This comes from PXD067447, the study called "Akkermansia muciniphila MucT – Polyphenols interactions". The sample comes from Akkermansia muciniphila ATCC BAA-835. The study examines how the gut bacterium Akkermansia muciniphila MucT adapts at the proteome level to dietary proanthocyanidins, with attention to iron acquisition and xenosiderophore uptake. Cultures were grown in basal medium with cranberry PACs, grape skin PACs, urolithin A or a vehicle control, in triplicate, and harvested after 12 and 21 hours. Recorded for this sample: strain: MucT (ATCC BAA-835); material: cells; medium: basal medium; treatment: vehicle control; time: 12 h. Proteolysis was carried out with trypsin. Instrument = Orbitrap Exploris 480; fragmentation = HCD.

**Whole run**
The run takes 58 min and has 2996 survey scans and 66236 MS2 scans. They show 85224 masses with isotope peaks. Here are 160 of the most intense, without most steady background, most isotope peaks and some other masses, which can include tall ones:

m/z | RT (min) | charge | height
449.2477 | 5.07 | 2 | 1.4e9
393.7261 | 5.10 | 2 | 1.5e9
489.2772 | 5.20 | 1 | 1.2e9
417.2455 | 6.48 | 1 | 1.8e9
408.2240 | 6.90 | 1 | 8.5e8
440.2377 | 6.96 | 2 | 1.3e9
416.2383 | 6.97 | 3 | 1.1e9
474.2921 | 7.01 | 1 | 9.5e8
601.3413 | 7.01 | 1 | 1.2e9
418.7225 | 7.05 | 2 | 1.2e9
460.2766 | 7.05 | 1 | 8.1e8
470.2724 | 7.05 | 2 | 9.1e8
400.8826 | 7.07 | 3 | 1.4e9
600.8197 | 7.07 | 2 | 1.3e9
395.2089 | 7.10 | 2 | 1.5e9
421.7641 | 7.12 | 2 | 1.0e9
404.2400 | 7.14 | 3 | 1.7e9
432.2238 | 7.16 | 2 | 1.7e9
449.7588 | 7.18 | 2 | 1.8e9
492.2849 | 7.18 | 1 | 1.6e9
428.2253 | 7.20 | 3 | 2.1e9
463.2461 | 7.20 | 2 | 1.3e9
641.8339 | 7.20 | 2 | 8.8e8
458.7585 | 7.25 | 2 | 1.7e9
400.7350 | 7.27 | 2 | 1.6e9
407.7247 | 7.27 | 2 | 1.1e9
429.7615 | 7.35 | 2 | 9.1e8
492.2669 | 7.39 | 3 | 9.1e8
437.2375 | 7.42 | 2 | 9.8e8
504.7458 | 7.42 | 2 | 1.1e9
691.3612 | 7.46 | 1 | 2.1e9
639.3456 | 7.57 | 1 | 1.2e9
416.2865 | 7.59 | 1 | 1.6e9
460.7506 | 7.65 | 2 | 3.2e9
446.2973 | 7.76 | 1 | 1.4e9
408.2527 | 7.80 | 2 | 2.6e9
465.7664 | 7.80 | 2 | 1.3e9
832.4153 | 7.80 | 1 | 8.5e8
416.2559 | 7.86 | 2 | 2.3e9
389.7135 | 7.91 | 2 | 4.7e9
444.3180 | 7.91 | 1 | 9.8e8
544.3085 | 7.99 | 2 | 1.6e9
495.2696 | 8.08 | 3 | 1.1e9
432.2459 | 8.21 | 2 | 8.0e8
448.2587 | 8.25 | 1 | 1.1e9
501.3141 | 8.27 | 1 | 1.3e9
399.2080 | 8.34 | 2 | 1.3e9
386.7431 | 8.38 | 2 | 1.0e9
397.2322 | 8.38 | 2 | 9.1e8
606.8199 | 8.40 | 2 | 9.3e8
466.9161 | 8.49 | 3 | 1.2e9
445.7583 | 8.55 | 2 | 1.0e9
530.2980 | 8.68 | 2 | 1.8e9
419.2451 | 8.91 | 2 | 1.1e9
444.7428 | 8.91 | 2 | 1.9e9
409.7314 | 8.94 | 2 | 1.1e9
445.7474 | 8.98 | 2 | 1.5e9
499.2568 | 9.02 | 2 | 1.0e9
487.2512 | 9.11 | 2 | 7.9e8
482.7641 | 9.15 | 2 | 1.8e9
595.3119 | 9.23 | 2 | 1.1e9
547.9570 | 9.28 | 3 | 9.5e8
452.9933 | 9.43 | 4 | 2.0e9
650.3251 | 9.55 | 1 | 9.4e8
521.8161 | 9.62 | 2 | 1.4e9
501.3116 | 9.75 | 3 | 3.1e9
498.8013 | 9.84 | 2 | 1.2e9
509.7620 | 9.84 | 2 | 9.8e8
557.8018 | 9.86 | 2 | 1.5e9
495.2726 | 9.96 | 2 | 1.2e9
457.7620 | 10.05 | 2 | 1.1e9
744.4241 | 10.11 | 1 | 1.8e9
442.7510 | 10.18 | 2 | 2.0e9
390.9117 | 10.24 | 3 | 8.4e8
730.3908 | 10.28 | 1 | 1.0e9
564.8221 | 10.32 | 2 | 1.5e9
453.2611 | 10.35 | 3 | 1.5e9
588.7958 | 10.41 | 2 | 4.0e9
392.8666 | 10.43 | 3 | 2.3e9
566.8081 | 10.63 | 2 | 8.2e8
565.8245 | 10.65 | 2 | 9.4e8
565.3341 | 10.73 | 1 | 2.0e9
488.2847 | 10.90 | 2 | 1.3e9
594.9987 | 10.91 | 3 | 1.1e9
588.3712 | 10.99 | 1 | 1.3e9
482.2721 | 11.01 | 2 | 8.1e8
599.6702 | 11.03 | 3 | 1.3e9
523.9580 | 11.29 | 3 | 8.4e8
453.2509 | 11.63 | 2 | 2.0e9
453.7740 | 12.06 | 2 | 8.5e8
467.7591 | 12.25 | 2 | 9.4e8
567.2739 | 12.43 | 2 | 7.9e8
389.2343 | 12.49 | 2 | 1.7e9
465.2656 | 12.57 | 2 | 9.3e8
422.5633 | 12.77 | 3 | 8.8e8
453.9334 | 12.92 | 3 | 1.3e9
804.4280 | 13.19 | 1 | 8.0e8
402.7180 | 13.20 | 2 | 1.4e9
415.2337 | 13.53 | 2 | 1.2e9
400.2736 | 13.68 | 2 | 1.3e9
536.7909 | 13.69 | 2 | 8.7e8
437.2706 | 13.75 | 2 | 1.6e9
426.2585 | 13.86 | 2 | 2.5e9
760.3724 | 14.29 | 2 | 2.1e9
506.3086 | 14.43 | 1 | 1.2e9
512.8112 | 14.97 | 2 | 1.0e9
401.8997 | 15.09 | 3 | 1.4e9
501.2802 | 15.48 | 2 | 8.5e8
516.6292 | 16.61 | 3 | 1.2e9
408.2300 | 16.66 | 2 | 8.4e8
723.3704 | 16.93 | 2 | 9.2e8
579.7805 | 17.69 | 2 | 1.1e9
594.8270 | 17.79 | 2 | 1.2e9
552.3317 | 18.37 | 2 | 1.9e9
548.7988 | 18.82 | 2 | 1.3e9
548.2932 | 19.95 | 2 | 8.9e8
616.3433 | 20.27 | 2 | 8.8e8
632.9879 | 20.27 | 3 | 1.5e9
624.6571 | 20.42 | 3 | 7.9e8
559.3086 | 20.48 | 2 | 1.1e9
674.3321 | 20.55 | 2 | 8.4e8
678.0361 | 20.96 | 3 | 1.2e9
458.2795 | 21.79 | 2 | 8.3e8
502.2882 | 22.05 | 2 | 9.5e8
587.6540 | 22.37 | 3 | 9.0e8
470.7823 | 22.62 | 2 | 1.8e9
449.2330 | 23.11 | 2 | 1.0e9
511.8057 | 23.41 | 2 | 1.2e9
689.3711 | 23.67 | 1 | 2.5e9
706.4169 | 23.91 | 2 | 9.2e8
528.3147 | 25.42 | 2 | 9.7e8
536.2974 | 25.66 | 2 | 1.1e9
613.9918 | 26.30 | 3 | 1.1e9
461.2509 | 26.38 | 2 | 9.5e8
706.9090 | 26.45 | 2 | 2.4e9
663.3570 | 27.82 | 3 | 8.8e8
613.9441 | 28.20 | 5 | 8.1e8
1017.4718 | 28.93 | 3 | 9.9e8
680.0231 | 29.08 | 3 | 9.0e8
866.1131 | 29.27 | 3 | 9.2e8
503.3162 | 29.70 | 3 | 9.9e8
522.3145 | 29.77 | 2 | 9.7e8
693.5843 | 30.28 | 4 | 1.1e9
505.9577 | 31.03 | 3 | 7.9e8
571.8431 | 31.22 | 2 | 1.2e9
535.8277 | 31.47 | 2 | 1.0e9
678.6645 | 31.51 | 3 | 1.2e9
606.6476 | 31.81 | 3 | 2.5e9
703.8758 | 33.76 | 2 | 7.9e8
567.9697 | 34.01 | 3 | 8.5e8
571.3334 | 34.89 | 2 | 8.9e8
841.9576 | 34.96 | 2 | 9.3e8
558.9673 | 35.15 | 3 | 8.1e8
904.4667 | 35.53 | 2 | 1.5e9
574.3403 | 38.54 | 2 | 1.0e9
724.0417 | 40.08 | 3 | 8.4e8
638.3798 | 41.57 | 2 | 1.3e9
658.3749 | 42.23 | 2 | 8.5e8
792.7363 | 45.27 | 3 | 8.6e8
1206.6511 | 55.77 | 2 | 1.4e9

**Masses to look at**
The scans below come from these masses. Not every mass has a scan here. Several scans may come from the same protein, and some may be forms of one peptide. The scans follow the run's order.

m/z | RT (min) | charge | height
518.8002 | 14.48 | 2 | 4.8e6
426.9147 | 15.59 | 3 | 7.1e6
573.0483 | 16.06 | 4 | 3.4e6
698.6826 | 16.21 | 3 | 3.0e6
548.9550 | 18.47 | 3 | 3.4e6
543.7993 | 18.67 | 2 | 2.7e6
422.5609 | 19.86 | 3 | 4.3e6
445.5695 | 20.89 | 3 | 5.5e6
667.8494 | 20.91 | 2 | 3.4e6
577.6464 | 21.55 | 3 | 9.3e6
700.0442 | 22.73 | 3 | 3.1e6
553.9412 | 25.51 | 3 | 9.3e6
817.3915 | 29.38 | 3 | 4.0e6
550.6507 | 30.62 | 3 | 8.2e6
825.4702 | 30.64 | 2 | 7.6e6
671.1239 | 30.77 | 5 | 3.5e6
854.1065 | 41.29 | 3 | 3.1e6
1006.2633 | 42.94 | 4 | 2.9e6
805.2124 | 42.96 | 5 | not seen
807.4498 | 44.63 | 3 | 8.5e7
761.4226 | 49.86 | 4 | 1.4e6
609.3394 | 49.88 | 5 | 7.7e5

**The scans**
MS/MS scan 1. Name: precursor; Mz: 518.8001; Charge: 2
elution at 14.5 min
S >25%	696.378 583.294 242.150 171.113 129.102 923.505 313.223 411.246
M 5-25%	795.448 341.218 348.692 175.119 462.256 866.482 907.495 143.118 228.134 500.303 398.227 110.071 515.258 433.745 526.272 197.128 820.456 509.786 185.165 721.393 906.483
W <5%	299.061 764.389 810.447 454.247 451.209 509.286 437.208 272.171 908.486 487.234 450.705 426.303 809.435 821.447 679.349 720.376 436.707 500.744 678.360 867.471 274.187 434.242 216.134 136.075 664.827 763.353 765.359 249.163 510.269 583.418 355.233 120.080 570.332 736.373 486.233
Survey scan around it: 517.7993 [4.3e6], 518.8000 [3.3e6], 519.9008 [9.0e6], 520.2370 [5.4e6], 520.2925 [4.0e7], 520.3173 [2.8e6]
Likeliest peptide: LGAVIGDHVR, firm, 99%
Source protein: Transferase hexapeptide repeat containing protein (Amuc_0814, B2UQB2)
Matched peaks: y1 +R at 175.119 | y2 +V at 274.187 | y3 +H at 411.246 | y4 +D at 526.272 | y5 +G at 583.294 | y6 +I at 696.378 | y6^2+ at 348.692 | y7 +V at 795.448 | y7^2+ at 398.227 | y8 +A at 866.482 | y8^2+ at 433.745 | y9 +G at 923.505 | y9^2+ at 462.256 | b2 +LG at 171.113 | b3 +A at 242.150 | b4 +V at 341.218 | y6-17 at 679.349 | y9-17 at 906.483 | a2 at 143.118 | a4 at 313.223 | int. GAV at 228.134 | imm(H) at 110.071

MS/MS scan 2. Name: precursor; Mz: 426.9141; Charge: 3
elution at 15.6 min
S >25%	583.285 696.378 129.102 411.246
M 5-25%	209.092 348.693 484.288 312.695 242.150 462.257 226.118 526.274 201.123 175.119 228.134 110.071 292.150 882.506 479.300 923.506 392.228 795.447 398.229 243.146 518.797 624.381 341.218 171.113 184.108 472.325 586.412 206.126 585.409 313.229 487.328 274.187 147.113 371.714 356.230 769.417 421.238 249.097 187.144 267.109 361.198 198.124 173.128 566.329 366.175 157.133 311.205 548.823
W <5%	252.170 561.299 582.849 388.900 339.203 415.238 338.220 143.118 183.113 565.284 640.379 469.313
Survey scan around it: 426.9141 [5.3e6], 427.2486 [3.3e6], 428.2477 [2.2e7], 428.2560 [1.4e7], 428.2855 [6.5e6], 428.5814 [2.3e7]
Relative to scan 1, this peptide measures about 242.13 Da heavier. The peaks in common include scan 1's y3, y4, y6, y6^2+, y7, y7^2+, y9 and y9^2+. Moved by the same mass: scan 1's b3 to 484.288 (b5 here).
Likeliest peptide: NKLGAVIGDHVR, firm, 99%
Source protein: Transferase hexapeptide repeat containing protein (Amuc_0814, B2UQB2)
Matched peaks: y1 +R at 175.119 | y2 +V at 274.187 | y3 +H at 411.246 | y3^2+ at 206.126 | y4 +D at 526.274 | y5^2+ +G at 292.150 | y6 +I at 696.378 | y6^2+ at 348.693 | y7 +V at 795.447 | y7^2+ at 398.229 | y9 +GA at 923.506 | y9^2+ at 462.257 | y10^2+ +L at 518.797 | y11^2+ +K at 582.849 | y11^3+ at 388.900 | b2 +NK at 243.146 | b3 +L at 356.230 | b5 +GA at 484.288 | y5-18 at 565.284 | b2-17 at 226.118 | b3-18 at 338.220 | b3-17 at 339.203 | b4-18^2+ at 198.124 | b6-17 at 566.329 | parent-17^3+ at 421.238 | int. LG-28 at 143.118 | int. LG at 171.113 | int. GAV at 228.134 | int. LGA at 242.150 | int. LGAV at 341.218 | imm(H) at 110.071

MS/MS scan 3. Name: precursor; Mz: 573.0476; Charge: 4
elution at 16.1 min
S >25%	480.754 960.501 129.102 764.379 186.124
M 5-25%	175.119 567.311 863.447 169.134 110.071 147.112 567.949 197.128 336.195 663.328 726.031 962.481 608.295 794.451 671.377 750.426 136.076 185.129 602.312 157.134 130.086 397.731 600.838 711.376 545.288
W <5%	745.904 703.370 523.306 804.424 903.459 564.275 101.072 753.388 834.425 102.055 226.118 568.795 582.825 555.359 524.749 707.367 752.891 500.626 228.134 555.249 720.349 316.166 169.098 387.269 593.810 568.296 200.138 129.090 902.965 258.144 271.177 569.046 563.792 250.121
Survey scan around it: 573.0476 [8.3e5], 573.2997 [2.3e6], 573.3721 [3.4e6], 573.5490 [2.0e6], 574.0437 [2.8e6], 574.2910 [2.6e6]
Likeliest peptide: LNEKHYGMLQGLNKSETAQK, good, 90%
Source protein: 2,3-bisphosphoglycerate-dependent phosphoglycerate mutase (gpmA, B2UQ72)
Matched peaks: y1 +K at 147.112 | y6 at 663.328 | y14^2+ at 752.891 | y15^2+ +Y at 834.425 | y19^3+ at 726.031 | b2 +LN at 228.134 | y1-18 at 129.102 | y1-17 at 130.086 | y2-17 at 258.144 | y11-17^2+ at 593.810 | a2 at 200.138 | parent-17^4+ at 568.795 | imm(Q) at 101.072 | imm(E) at 102.055 | imm(H) at 110.071 | imm(Y) at 136.076 | parent-17^4+ isotope at 569.046 | y14^2+ isotope at 753.388

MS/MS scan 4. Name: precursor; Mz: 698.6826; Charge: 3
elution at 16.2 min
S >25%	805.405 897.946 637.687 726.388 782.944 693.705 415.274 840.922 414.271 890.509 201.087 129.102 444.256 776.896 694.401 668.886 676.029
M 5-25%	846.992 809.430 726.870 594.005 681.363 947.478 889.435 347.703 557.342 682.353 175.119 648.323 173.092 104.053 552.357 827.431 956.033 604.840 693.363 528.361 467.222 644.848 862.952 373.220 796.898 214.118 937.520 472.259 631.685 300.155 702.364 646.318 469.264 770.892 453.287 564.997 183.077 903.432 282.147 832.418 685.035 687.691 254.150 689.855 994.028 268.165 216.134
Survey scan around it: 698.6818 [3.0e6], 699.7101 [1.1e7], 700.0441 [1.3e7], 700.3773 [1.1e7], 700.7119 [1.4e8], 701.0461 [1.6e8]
Likeliest peptide: EAVNAGTGVYMLHGRHPER, good, 90%
Source protein: Glutamate 5-kinase (proB, B2UNZ7)
Matched peaks: y1 +R at 175.119 | y10^2+ at 648.323 | y13^2+ +TGV at 776.896 | y14^2+ +G at 805.405 | y15^2+ +A at 840.922 | y16^2+ +N at 897.946 | y17^2+ +V at 947.478 | b2 +EA at 201.087 | b3 +V at 300.155 | y14-17^2+ at 796.898 | y15-17^2+ at 832.418 | y16-17^2+ at 889.435 | b2-18 at 183.077 | b3-18 at 282.147 | b5-18 at 467.222 | a2 at 173.092 | imm(M) at 104.053

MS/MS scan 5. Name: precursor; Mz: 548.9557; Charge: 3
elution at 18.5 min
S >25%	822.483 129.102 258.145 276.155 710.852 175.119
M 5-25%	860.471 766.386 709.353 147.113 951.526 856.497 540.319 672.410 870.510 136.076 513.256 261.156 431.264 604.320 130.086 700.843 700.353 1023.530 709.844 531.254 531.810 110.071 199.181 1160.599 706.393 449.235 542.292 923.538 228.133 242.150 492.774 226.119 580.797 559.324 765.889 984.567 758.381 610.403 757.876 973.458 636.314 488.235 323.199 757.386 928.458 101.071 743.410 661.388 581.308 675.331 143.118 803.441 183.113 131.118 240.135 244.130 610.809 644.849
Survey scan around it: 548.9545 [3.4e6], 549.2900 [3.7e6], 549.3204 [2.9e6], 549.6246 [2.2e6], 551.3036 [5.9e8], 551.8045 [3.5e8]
Likeliest peptide: LNEKHYGMLQGLNK, firm, 99%
Source protein: 2,3-bisphosphoglycerate-dependent phosphoglycerate mutase (gpmA, B2UQ72)
Matched peaks: y1 +K at 147.113 | y2 +N at 261.156 | y4 +GL at 431.264 | y5 +Q at 559.324 | y6 +L at 672.410 | y7 +M at 803.441 | y8 +G at 860.471 | y9 +Y at 1023.530 | y10 +H at 1160.599 | y10^2+ at 580.797 | y11^2+ +K at 644.849 | y12^2+ +E at 709.353 | y13^2+ +N at 766.386 | b2 +LN at 228.133 | b8 at 973.458 | b11^2+ +LQG at 636.314 | y1-18 at 129.102 | y1-17 at 130.086 | y2-17 at 244.130 | y5-17 at 542.292 | y12-18^2+ at 700.353 | y12-17^2+ at 700.843 | y13-18^2+ at 757.386 | y13-17^2+ at 757.876 | b5-18 at 604.320 | imm(Q) at 101.071 | imm(H) at 110.071 | imm(Y) at 136.076 | y13-17^2+ isotope at 758.381
Looks chimeric with: IQLRVPDEK/2 at m/z 549.32, with b2 at 242.150 | y2 at 276.155 | y4 at 488.235 | b5 at 610.403 | y6 at 743.410 | b7 at 822.483 | b8 at 951.526

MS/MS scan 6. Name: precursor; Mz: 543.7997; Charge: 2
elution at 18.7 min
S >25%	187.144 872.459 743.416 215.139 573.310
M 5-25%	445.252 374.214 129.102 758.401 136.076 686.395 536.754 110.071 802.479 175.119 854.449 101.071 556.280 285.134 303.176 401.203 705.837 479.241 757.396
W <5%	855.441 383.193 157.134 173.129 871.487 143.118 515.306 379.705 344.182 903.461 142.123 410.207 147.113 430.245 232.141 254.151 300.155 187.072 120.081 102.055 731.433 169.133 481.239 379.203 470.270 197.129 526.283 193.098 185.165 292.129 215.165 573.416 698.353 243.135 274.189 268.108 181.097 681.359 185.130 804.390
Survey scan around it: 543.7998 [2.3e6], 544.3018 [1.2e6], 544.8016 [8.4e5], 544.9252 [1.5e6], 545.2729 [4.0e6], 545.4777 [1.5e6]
Likeliest peptide: TIEGLQAAAGR, firm, 99%
Source protein: Phage major capsid protein (Amuc_1497, B2UL46)
Matched peaks: y1 +R at 175.119 | y2 +G at 232.141 | y3 +A at 303.176 | y4 +A at 374.214 | y5 +A at 445.252 | y6 +Q at 573.310 | y7 +L at 686.395 | y8 +G at 743.416 | y9 +E at 872.459 | b2 +TI at 215.139 | b3 +E at 344.182 | b4 +G at 401.203 | y6-17 at 556.280 | y9-18 at 854.449 | b2-18 at 197.129 | b4-18 at 383.193 | a2 at 187.144 | int. EG at 187.072 | int. IE at 243.135 | int. IEG at 300.155 | imm(Q) at 101.071 | imm(E) at 102.055

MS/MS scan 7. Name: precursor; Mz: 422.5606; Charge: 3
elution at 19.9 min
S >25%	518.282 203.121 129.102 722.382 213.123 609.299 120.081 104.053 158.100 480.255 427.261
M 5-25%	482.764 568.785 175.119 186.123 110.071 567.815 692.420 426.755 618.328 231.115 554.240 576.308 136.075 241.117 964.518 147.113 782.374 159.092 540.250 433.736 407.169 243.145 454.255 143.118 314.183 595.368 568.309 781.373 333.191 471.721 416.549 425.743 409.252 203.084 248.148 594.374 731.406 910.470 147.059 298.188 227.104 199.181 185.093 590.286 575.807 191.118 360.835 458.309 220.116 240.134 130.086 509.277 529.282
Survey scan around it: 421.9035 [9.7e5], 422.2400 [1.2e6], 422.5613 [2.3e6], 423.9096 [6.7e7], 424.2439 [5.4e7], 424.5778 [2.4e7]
Likeliest peptide: MVAGGKLEFTGR, firm, 99%
Source protein: Transferase hexapeptide repeat containing protein (Amuc_0814, B2UQB2)
Matched peaks: y1 +R at 175.119 | y3 +TG at 333.191 | y4 +F at 480.255 | y5 +E at 609.299 | y6 +L at 722.382 | y7^2+ +K at 425.743 | y8^2+ +G at 454.255 | y9 +G at 964.518 | y9^2+ at 482.764 | y10^2+ +A at 518.282 | y11^2+ +V at 567.815 | b2 +MV at 231.115 | y10-18^2+ at 509.277 | a2 at 203.121 | int. GK at 186.123 | int. GGK at 243.145 | int. AGGK at 314.183 | imm(M) at 104.053 | imm(F) at 120.081

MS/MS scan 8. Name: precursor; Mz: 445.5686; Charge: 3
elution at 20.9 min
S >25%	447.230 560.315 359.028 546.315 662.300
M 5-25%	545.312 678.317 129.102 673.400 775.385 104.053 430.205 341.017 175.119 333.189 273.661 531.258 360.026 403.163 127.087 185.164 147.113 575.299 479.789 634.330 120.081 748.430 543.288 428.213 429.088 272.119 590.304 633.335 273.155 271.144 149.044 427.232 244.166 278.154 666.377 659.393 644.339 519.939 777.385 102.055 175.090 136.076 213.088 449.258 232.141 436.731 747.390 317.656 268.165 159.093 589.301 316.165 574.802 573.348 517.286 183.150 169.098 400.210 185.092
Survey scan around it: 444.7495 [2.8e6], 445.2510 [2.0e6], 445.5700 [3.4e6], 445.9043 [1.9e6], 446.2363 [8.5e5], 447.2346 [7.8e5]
Likeliest peptide: MKDGVMIINTGR, firm, 99%
Source protein: 2,3-bisphosphoglycerate-dependent phosphoglycerate mutase (gpmA, B2UQ72)
Matched peaks: y1 +R at 175.119 | y2 +G at 232.141 | y3 +T at 333.189 | y4 +N at 447.230 | y5 +I at 560.315 | y6 +I at 673.400 | b5 at 531.258 | b6 +M at 662.300 | b7 +I at 775.385 | y3-17 at 316.165 | y4-17 at 430.205 | y5-17 at 543.288 | a7 at 747.390 | int. DGVM at 403.163 | imm(M) at 104.053

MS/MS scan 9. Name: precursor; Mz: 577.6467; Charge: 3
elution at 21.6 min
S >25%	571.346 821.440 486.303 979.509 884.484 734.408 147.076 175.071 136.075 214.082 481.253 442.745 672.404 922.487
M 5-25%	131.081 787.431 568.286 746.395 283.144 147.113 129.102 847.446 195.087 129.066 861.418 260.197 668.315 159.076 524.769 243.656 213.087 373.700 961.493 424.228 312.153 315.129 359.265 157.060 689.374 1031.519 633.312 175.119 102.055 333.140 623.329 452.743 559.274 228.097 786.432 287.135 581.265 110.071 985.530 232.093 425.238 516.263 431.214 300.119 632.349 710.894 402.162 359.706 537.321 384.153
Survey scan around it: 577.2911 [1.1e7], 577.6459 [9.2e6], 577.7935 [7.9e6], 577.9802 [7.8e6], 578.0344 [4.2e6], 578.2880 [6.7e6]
Likeliest peptide: YFKGHLTPDSVPLTR, firm, 99%
Source protein: 2,3-bisphosphoglycerate-dependent phosphoglycerate mutase (gpmA, B2UQ72)
Matched peaks: y1 +R at 175.119 | y4 +PLT at 486.303 | y4^2+ at 243.656 | y6 +SV at 672.404 | y7 +D at 787.431 | y8 +P at 884.484 | y8^2+ at 442.745 | y9 +T at 985.530 | y13^2+ at 710.894 | b5 at 633.312 | b6 +L at 746.395 | b6^2+ at 373.700 | b7 +T at 847.446 | b7^2+ at 424.228 | a2 at 283.144 | int. PDS at 300.119 | imm(H) at 110.071 | imm(Y) at 136.075
Looks chimeric with: SSGTSYPDVLK/2 at m/z 577.29, with y1 at 147.113 | b2 at 175.071 | b3 at 232.093 | y2 at 260.197 | b4 at 333.140 | y3 at 359.265 | y5 at 571.346 | y6 at 734.408 | y7 at 821.440 | y8 at 922.487 | y9 at 979.509

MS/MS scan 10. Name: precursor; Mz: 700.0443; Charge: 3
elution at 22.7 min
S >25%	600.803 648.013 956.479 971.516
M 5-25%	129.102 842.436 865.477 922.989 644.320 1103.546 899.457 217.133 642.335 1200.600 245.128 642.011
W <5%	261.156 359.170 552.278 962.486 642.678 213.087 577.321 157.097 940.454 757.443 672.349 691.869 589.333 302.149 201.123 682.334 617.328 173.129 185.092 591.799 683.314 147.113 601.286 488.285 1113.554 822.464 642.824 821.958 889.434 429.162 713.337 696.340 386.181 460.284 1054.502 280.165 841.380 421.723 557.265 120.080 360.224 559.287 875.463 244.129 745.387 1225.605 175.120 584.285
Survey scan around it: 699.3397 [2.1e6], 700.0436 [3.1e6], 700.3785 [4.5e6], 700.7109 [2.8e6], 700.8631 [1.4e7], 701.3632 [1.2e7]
Likeliest peptide: GVPDSELPRTESLKETIAR, good, 90%
Source protein: 2,3-bisphosphoglycerate-dependent phosphoglycerate mutase (gpmA, B2UQ72)
Matched peaks: y1 +R at 175.120 | y4 +TIA at 460.284 | y5 +E at 589.333 | y13^2+ at 757.443 | y14^2+ +E at 821.958 | y15^2+ +S at 865.477 | y16^2+ +D at 922.989 | y17^2+ +P at 971.516 | y17^3+ at 648.013 | b2 +GV at 157.097 | b13-18^2+ at 682.334 | a2 at 129.102 | int. PDSE at 429.162 | y14^2+ isotope at 822.464
Looks chimeric with: LSPFGGPGAEQVNK/2 at m/z 700.86, with y1 at 147.113 | b2 at 201.123 | y2 at 261.156 | y3 at 360.224 | y4 at 488.285 | b6 at 559.287 | y5 at 617.328 | y7 at 745.387 | y8 at 842.436 | y9 at 899.457 | y10 at 956.479 | y11 at 1103.546 | y12 at 1200.600

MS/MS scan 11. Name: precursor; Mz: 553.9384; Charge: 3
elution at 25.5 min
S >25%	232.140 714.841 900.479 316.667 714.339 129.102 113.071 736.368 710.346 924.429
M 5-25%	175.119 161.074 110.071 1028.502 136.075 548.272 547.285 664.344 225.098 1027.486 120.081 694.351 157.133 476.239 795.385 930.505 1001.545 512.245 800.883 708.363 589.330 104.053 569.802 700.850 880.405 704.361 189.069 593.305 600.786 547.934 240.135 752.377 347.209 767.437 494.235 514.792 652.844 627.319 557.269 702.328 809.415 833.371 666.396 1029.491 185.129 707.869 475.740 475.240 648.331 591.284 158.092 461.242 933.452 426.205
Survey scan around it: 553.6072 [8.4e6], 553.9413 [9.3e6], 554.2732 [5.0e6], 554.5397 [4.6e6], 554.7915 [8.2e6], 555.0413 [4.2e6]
Likeliest peptide: GMAFDHAYTSYLKR, firm, 99%
Source protein: 2,3-bisphosphoglycerate-dependent phosphoglycerate mutase (gpmA, B2UQ72)
Matched peaks: y1 +R at 175.119 | y5 at 666.396 | y6 +T at 767.437 | y7 +Y at 930.505 | y8 +A at 1001.545 | y9^2+ +H at 569.802 | y10^2+ +D at 627.319 | y11^2+ +F at 700.850 | y12^2+ +A at 736.368 | b2 +GM at 189.069 | y1-17 at 158.092 | a2 at 161.074 | parent-18^3+ at 547.934 | imm(M) at 104.053 | imm(H) at 110.071 | imm(F) at 120.081 | imm(Y) at 136.075 | parent-18^3+ isotope at 548.272
Looks chimeric with: SHSISVTAQFEKPVDLETAR/4 at m/z 554.54, with b2 at 225.098 | b5 at 512.245 | y5 at 589.330 | y6 at 704.361 | y8 at 900.479

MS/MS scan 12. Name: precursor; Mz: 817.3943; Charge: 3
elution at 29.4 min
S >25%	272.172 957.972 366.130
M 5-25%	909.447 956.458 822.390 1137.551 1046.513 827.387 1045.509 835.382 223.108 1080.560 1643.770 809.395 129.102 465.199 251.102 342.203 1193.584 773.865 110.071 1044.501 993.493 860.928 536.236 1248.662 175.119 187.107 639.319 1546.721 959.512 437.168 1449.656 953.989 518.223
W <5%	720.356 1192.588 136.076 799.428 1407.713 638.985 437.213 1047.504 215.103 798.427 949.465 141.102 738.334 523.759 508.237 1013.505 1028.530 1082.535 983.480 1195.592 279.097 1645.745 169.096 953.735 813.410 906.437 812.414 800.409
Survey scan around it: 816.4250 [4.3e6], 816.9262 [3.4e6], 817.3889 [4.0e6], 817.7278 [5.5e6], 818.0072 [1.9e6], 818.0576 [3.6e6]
Likeliest peptide: SYDVAPPPLAEDDPANPKWDPR, firm, 99%
Source protein: 2,3-bisphosphoglycerate-dependent phosphoglycerate mutase (gpmA, B2UQ72)
Matched peaks: y1 +R at 175.119 | y2 +P at 272.172 | y6 at 798.427 | y9 +PAN at 1080.560 | y10 +D at 1195.592 | y16^2+ at 909.447 | y17^2+ +P at 957.972 | y18^2+ +A at 993.493 | b2 +SY at 251.102 | b3 +D at 366.130 | b4 +V at 465.199 | b5 +A at 536.236 | b8 +PPP at 827.387 | y17-17^2+ at 949.465 | b5-18 at 518.223 | b14-18 at 1449.656 | a2 at 223.108 | a5 at 508.237 | int. AP-28 at 141.102 | int. AP at 169.096 | int. DV-28 at 187.107 | int. DV at 215.103 | int. YD at 279.097 | imm(Y) at 136.076

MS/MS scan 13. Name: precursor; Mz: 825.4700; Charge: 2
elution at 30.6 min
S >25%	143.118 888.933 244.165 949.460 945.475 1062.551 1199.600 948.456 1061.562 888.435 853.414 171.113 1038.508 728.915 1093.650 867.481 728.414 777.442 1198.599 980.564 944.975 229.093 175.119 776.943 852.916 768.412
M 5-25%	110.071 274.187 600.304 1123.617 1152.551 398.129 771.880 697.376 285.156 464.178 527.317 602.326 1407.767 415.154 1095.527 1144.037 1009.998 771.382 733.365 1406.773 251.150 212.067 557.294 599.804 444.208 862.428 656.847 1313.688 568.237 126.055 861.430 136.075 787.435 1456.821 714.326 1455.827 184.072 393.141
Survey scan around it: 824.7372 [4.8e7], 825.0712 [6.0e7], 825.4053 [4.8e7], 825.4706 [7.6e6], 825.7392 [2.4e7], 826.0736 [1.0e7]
Likeliest peptide: TLDNILIVAHGNTLR, good, 90%
Source protein: 2,3-bisphosphoglycerate-dependent phosphoglycerate mutase (gpmA, B2UQ72)
Matched peaks: y1 +R at 175.119 | y6 at 697.376 | y7 +A at 768.412 | y8 +V at 867.481 | y9 +I at 980.564 | y10 +L at 1093.650 | b4 at 444.208 | b5 +I at 557.294 | imm(H) at 110.071
Looks chimeric with: AVNNGEIAYNDIHLSQMAQEVR/3 at m/z 824.74, with b2 at 171.113 | y2 at 274.187 | b3 at 285.156 | y5 at 602.326 | y6 at 733.365 | y7 at 861.430 | y8 at 948.456 | y10 at 1198.599

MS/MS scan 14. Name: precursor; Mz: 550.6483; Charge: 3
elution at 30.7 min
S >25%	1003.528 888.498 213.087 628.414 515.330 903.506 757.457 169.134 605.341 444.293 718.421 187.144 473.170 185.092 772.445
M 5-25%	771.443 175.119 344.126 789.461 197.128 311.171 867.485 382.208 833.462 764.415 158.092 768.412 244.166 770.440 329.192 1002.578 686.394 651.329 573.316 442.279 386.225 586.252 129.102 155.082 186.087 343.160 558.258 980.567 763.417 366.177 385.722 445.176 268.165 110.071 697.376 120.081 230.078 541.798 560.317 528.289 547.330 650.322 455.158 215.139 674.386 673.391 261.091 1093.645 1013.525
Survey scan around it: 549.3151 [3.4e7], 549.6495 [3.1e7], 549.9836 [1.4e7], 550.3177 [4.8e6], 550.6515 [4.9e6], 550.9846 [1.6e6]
Same neutral mass as scan 13, in a different charge state and at about the same time. The peaks in common include scan 13's y1, y6, y7, y8, y9 and y10.
Likeliest peptide: TLDNILIVAHGNTLR, good, 90%
Source protein: 2,3-bisphosphoglycerate-dependent phosphoglycerate mutase (gpmA, B2UQ72)
Matched peaks: y1 +R at 175.119 | y5 at 560.317 | y6 +H at 697.376 | y7 +A at 768.412 | y8 +V at 867.485 | y9 +I at 980.567 | y10 +L at 1093.645 | y10^2+ at 547.330 | b2 +TL at 215.139 | y1-17 at 158.092 | b2-18 at 197.128 | a2 at 187.144 | imm(H) at 110.071

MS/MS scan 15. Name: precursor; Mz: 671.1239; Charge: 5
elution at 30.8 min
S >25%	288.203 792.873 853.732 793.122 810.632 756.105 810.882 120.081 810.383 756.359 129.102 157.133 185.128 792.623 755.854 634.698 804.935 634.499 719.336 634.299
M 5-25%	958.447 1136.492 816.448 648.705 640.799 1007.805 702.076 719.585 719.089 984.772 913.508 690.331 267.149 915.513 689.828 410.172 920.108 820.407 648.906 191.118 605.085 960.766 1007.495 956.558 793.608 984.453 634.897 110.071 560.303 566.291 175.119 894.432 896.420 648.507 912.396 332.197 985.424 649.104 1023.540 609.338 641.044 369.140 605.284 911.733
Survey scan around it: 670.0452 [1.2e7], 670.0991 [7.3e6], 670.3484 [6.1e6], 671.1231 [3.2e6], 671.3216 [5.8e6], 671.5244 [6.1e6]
Likeliest peptide: IAFFDAKPYDRDSFNSVNEREFHYDIR, good, 90%
Source protein: 2,3-bisphosphoglycerate-dependent phosphoglycerate mutase (gpmA, B2UQ72)
Matched peaks: y1 +R at 175.119 | y2 +I at 288.203 | y4 +YD at 566.291 | y10^2+ at 689.828 | y20^3+ at 853.732 | y21^3+ +K at 896.420 | y22^3+ +A at 920.108 | y23^3+ +D at 958.447 | y25^5+ +FF at 634.299 | y26^5+ +A at 648.507 | b2 +IA at 185.128 | b3 +F at 332.197 | b15^2+ at 894.432 | a2 at 157.133 | int. FFD at 410.172 | imm(H) at 110.071 | imm(F) at 120.081 | y25^5+ isotope at 634.499 | y25^5+ 2nd isotope at 634.698 | y25^5+ 3rd isotope at 634.897 | y26^5+ isotope at 648.705 | y26^5+ 2nd isotope at 648.906 | y26^5+ 3rd isotope at 649.104 | y10^2+ isotope at 690.331

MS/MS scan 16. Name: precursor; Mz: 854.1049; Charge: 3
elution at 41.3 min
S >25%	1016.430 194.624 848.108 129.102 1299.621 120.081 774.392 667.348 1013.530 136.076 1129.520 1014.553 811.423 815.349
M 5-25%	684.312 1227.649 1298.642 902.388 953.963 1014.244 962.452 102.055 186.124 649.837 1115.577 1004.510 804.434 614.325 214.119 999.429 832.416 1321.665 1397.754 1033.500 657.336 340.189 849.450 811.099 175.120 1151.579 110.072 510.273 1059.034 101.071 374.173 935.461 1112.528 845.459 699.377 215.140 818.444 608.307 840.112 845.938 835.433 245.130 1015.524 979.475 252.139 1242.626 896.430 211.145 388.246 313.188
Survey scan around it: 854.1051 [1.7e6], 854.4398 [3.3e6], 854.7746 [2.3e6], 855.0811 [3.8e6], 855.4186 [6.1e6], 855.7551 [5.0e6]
Likeliest peptide: EAIISRVEDVDAVLAFAEEDRGR, good, 90%
Source protein: Glutamate 5-kinase (proB, B2UNZ7)
Matched peaks: y1 +R at 175.120 | y3 +RG at 388.246 | y3^2+ at 194.624 | y4^2+ +D at 252.139 | y8 at 979.475 | y12^2+ at 667.348 | y14^2+ +VD at 774.392 | y16^2+ +ED at 896.430 | y22^3+ at 811.099 | b9 at 1013.530 | b11^2+ +VD at 614.325 | b12 +A at 1298.642 | b12^2+ at 649.837 | b13 +V at 1397.754 | b13^2+ at 699.377 | y7-17 at 815.349 | y8-17 at 962.452 | y19-17^2+ at 1059.034 | y20-17^2+ at 1115.577 | a1 at 102.055 | parent-18^3+ at 848.108 | imm(F) at 120.081

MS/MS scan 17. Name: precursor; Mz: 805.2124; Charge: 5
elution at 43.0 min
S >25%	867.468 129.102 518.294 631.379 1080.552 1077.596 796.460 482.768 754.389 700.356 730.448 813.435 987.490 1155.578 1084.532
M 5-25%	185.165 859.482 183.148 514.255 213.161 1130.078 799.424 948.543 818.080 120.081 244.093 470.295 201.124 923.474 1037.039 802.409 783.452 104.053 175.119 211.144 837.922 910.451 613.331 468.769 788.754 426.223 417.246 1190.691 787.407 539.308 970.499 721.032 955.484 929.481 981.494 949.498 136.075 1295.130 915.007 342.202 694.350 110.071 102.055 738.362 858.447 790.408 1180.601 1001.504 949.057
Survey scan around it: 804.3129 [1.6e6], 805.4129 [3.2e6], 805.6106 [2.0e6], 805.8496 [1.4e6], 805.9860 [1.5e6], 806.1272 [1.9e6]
Likeliest peptide: LFEHGGIIPIINENDTVSVEELKFGDNDILSVHMAR, firm, 99%
Source protein: Glutamate 5-kinase (proB, B2UNZ7)
Matched peaks: y1 +R at 175.119 | y4 +HMA at 514.255 | y5 +V at 613.331 | y6 +S at 700.356 | y7 +L at 813.435 | y10 +NDI at 1155.578 | y15^2+ at 858.447 | y17^2+ +EE at 987.490 | y18^2+ +V at 1037.039 | y19^2+ +S at 1080.552 | y20^2+ +V at 1130.078 | y21^2+ +T at 1180.601 | y21^3+ at 787.407 | y23^2+ +ND at 1295.130 | b7 at 754.389 | b8 +I at 867.468 | b9^2+ +P at 482.768 | b10 +I at 1077.596 | b10^2+ at 539.308 | b11 +I at 1190.691 | b17-17^2+ at 923.474 | int. IP-28 at 183.148 | int. TV at 201.124 | int. IP at 211.144 | int. NE at 244.093 | int. DIL at 342.202 | int. ELKF at 518.294 | imm(E) at 102.055 | imm(M) at 104.053 | imm(H) at 110.071 | imm(F) at 120.081

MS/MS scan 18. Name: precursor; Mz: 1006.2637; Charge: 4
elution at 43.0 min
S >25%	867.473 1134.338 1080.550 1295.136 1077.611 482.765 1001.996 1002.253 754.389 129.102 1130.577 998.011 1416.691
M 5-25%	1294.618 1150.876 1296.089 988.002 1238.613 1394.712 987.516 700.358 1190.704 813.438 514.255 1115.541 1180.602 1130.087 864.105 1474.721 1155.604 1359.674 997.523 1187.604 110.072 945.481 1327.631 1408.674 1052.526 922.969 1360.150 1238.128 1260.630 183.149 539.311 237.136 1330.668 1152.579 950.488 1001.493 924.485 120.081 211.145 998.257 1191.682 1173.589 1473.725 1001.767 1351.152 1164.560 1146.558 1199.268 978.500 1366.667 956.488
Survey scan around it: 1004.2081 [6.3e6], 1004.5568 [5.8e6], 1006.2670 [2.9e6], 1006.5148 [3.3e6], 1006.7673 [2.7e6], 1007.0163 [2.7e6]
The same neutral mass as scan 17, in a different charge state and at about the same time. The peaks in common include that scan's y4, y6, y7, y10, y19^2+, y20^2+, y21^2+ and y23^2+.
Likeliest peptide: LFEHGGIIPIINENDTVSVEELKFGDNDILSVHMAR, firm, 99%
Source protein: Glutamate 5-kinase (proB, B2UNZ7)
Matched peaks: y4 at 514.255 | y6 +SV at 700.358 | y7 +L at 813.438 | y10 +NDI at 1155.604 | y12 +GD at 1327.631 | y13 +F at 1474.721 | y16^2+ +ELK at 922.969 | y19^2+ +SVE at 1080.550 | y20^2+ +V at 1130.087 | y21^2+ +T at 1180.602 | y22^2+ +D at 1238.128 | y23^2+ +N at 1295.136 | y24^2+ +E at 1359.674 | y25^2+ +N at 1416.691 | y28^3+ +PII at 1052.526 | b7 at 754.389 | b8 +I at 867.473 | b9^2+ +P at 482.765 | b10 +I at 1077.611 | b10^2+ at 539.311 | b11 +I at 1190.704 | b26^3+ at 956.488 | y17-18^2+ at 978.500 | y24-17^2+ at 1351.152 | parent-18^4+ at 1001.767 | parent-17^4+ at 1001.996 | int. IP-28 at 183.149 | int. IP at 211.145 | int. VH at 237.136 | imm(H) at 110.072 | imm(F) at 120.081 | parent-17^4+ isotope at 1002.253

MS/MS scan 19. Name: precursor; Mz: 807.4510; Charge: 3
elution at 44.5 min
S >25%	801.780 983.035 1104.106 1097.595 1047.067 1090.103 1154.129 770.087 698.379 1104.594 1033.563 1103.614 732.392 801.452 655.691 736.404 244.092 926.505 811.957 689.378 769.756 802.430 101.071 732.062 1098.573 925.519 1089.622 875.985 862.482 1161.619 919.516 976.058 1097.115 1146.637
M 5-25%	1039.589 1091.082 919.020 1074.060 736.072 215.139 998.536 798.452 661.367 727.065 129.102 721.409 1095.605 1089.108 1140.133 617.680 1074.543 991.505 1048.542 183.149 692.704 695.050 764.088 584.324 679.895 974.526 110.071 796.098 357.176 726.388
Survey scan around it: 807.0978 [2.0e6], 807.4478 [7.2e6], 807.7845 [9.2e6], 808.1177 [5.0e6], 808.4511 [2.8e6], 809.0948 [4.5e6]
Likeliest peptide: not identified

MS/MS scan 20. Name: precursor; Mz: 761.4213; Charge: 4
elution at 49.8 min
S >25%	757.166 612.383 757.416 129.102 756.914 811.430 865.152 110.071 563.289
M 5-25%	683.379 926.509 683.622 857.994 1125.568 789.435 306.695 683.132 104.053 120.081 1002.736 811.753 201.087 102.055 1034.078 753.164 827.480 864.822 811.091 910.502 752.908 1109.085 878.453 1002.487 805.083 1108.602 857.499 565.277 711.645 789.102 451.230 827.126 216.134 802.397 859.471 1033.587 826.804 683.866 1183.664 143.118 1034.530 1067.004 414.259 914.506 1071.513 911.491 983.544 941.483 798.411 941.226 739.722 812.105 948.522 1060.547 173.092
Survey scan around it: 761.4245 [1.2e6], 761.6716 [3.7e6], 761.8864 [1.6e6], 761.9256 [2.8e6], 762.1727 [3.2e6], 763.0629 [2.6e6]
Likeliest peptide: EALHNIAEVTLHNIRDFLESKPLINR, good, 90%
Source protein: 2,3-bisphosphoglycerate-dependent phosphoglycerate mutase (gpmA, B2UQ72)
Matched peaks: y5 at 612.383 | y5^2+ at 306.695 | y7^2+ +SK at 414.259 | y14^2+ at 857.994 | y15^2+ +H at 926.509 | y17^2+ +TL at 1033.587 | y20^3+ +AEV at 789.102 | y21^3+ +I at 826.804 | y22^3+ +N at 864.822 | y23^3+ +H at 910.502 | y23^4+ at 683.132 | b2 +EA at 201.087 | b4 +LH at 451.230 | b5 +N at 565.277 | b8 +IAE at 878.453 | b21^3+ at 811.091 | b10-18 at 1060.547 | a1 at 102.055 | a2 at 173.092 | parent-18^4+ at 756.914 | parent-17^4+ at 757.166 | int. SK at 216.134 | imm(H) at 110.071 | imm(F) at 120.081 | y23^4+ isotope at 683.379 | parent-17^4+ isotope at 757.416 | y20^3+ isotope at 789.435 | b21^3+ isotope at 811.430 | y22^3+ isotope at 865.152

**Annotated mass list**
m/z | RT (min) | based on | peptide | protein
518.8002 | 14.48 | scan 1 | LGAVIGDHVR | Transferase hexapeptide repeat containing protein (B2UQB2)
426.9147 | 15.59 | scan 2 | NKLGAVIGDHVR | Transferase hexapeptide repeat containing protein (B2UQB2)
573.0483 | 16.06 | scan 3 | LNEKHYGMLQGLNKSETAQK | gpmA
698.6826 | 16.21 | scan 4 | EAVNAGTGVYMLHGRHPER | proB
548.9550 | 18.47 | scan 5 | LNEKHYGMLQGLNK | gpmA
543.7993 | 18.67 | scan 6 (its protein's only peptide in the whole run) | TIEGLQAAAGR | Phage major capsid protein (B2UL46) (rests on one peptide)
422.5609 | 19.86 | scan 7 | MVAGGKLEFTGR | Transferase hexapeptide repeat containing protein (B2UQB2)
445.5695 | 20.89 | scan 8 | MKDGVMIINTGR | gpmA
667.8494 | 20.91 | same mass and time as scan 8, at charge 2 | MKDGVMIINTGR | gpmA
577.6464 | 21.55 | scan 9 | YFKGHLTPDSVPLTR | gpmA
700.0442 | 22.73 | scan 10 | GVPDSELPRTESLKETIAR | gpmA
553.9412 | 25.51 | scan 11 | GMAFDHAYTSYLKR | gpmA
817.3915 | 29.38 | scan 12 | SYDVAPPPLAEDDPANPKWDPR | gpmA
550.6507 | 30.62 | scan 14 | TLDNILIVAHGNTLR | gpmA
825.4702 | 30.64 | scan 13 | TLDNILIVAHGNTLR | gpmA
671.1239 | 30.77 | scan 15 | IAFFDAKPYDRDSFNSVNEREFHYDIR | gpmA
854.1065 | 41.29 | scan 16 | EAIISRVEDVDAVLAFAEEDRGR | proB
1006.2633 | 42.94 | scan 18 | LFEHGGIIPIINENDTVSVEELKFGDNDILSVHMAR | proB
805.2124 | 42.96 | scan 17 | LFEHGGIIPIINENDTVSVEELKFGDNDILSVHMAR | proB
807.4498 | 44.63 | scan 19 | no label | -
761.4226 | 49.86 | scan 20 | EALHNIAEVTLHNIRDFLESKPLINR | gpmA
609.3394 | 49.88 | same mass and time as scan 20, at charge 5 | EALHNIAEVTLHNIRDFLESKPLINR | gpmA

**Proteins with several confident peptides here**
- Scans 1, 2 and 7: 3 peptides of Transferase hexapeptide repeat containing protein (Amuc_0814, B2UQB2). These scans cover residues 218-241 of its 269 residues.
- Scans 3, 5, 8, 9, 10, 11, 12, 13, 14, 15 and 20: 10 peptides of 2,3-bisphosphoglycerate-dependent phosphoglycerate mutase (gpmA, B2UQ72). These scans cover residues 47-60, 85-104, 116-137, 140-158, 173-187, 269-310, 491-502 and 570-595 of its 601 residues.
- Scans 4, 16, 17 and 18: 3 peptides of Glutamate 5-kinase (proB, B2UNZ7). These scans cover residues 118-153, 177-199 and 214-232 of its 261 residues.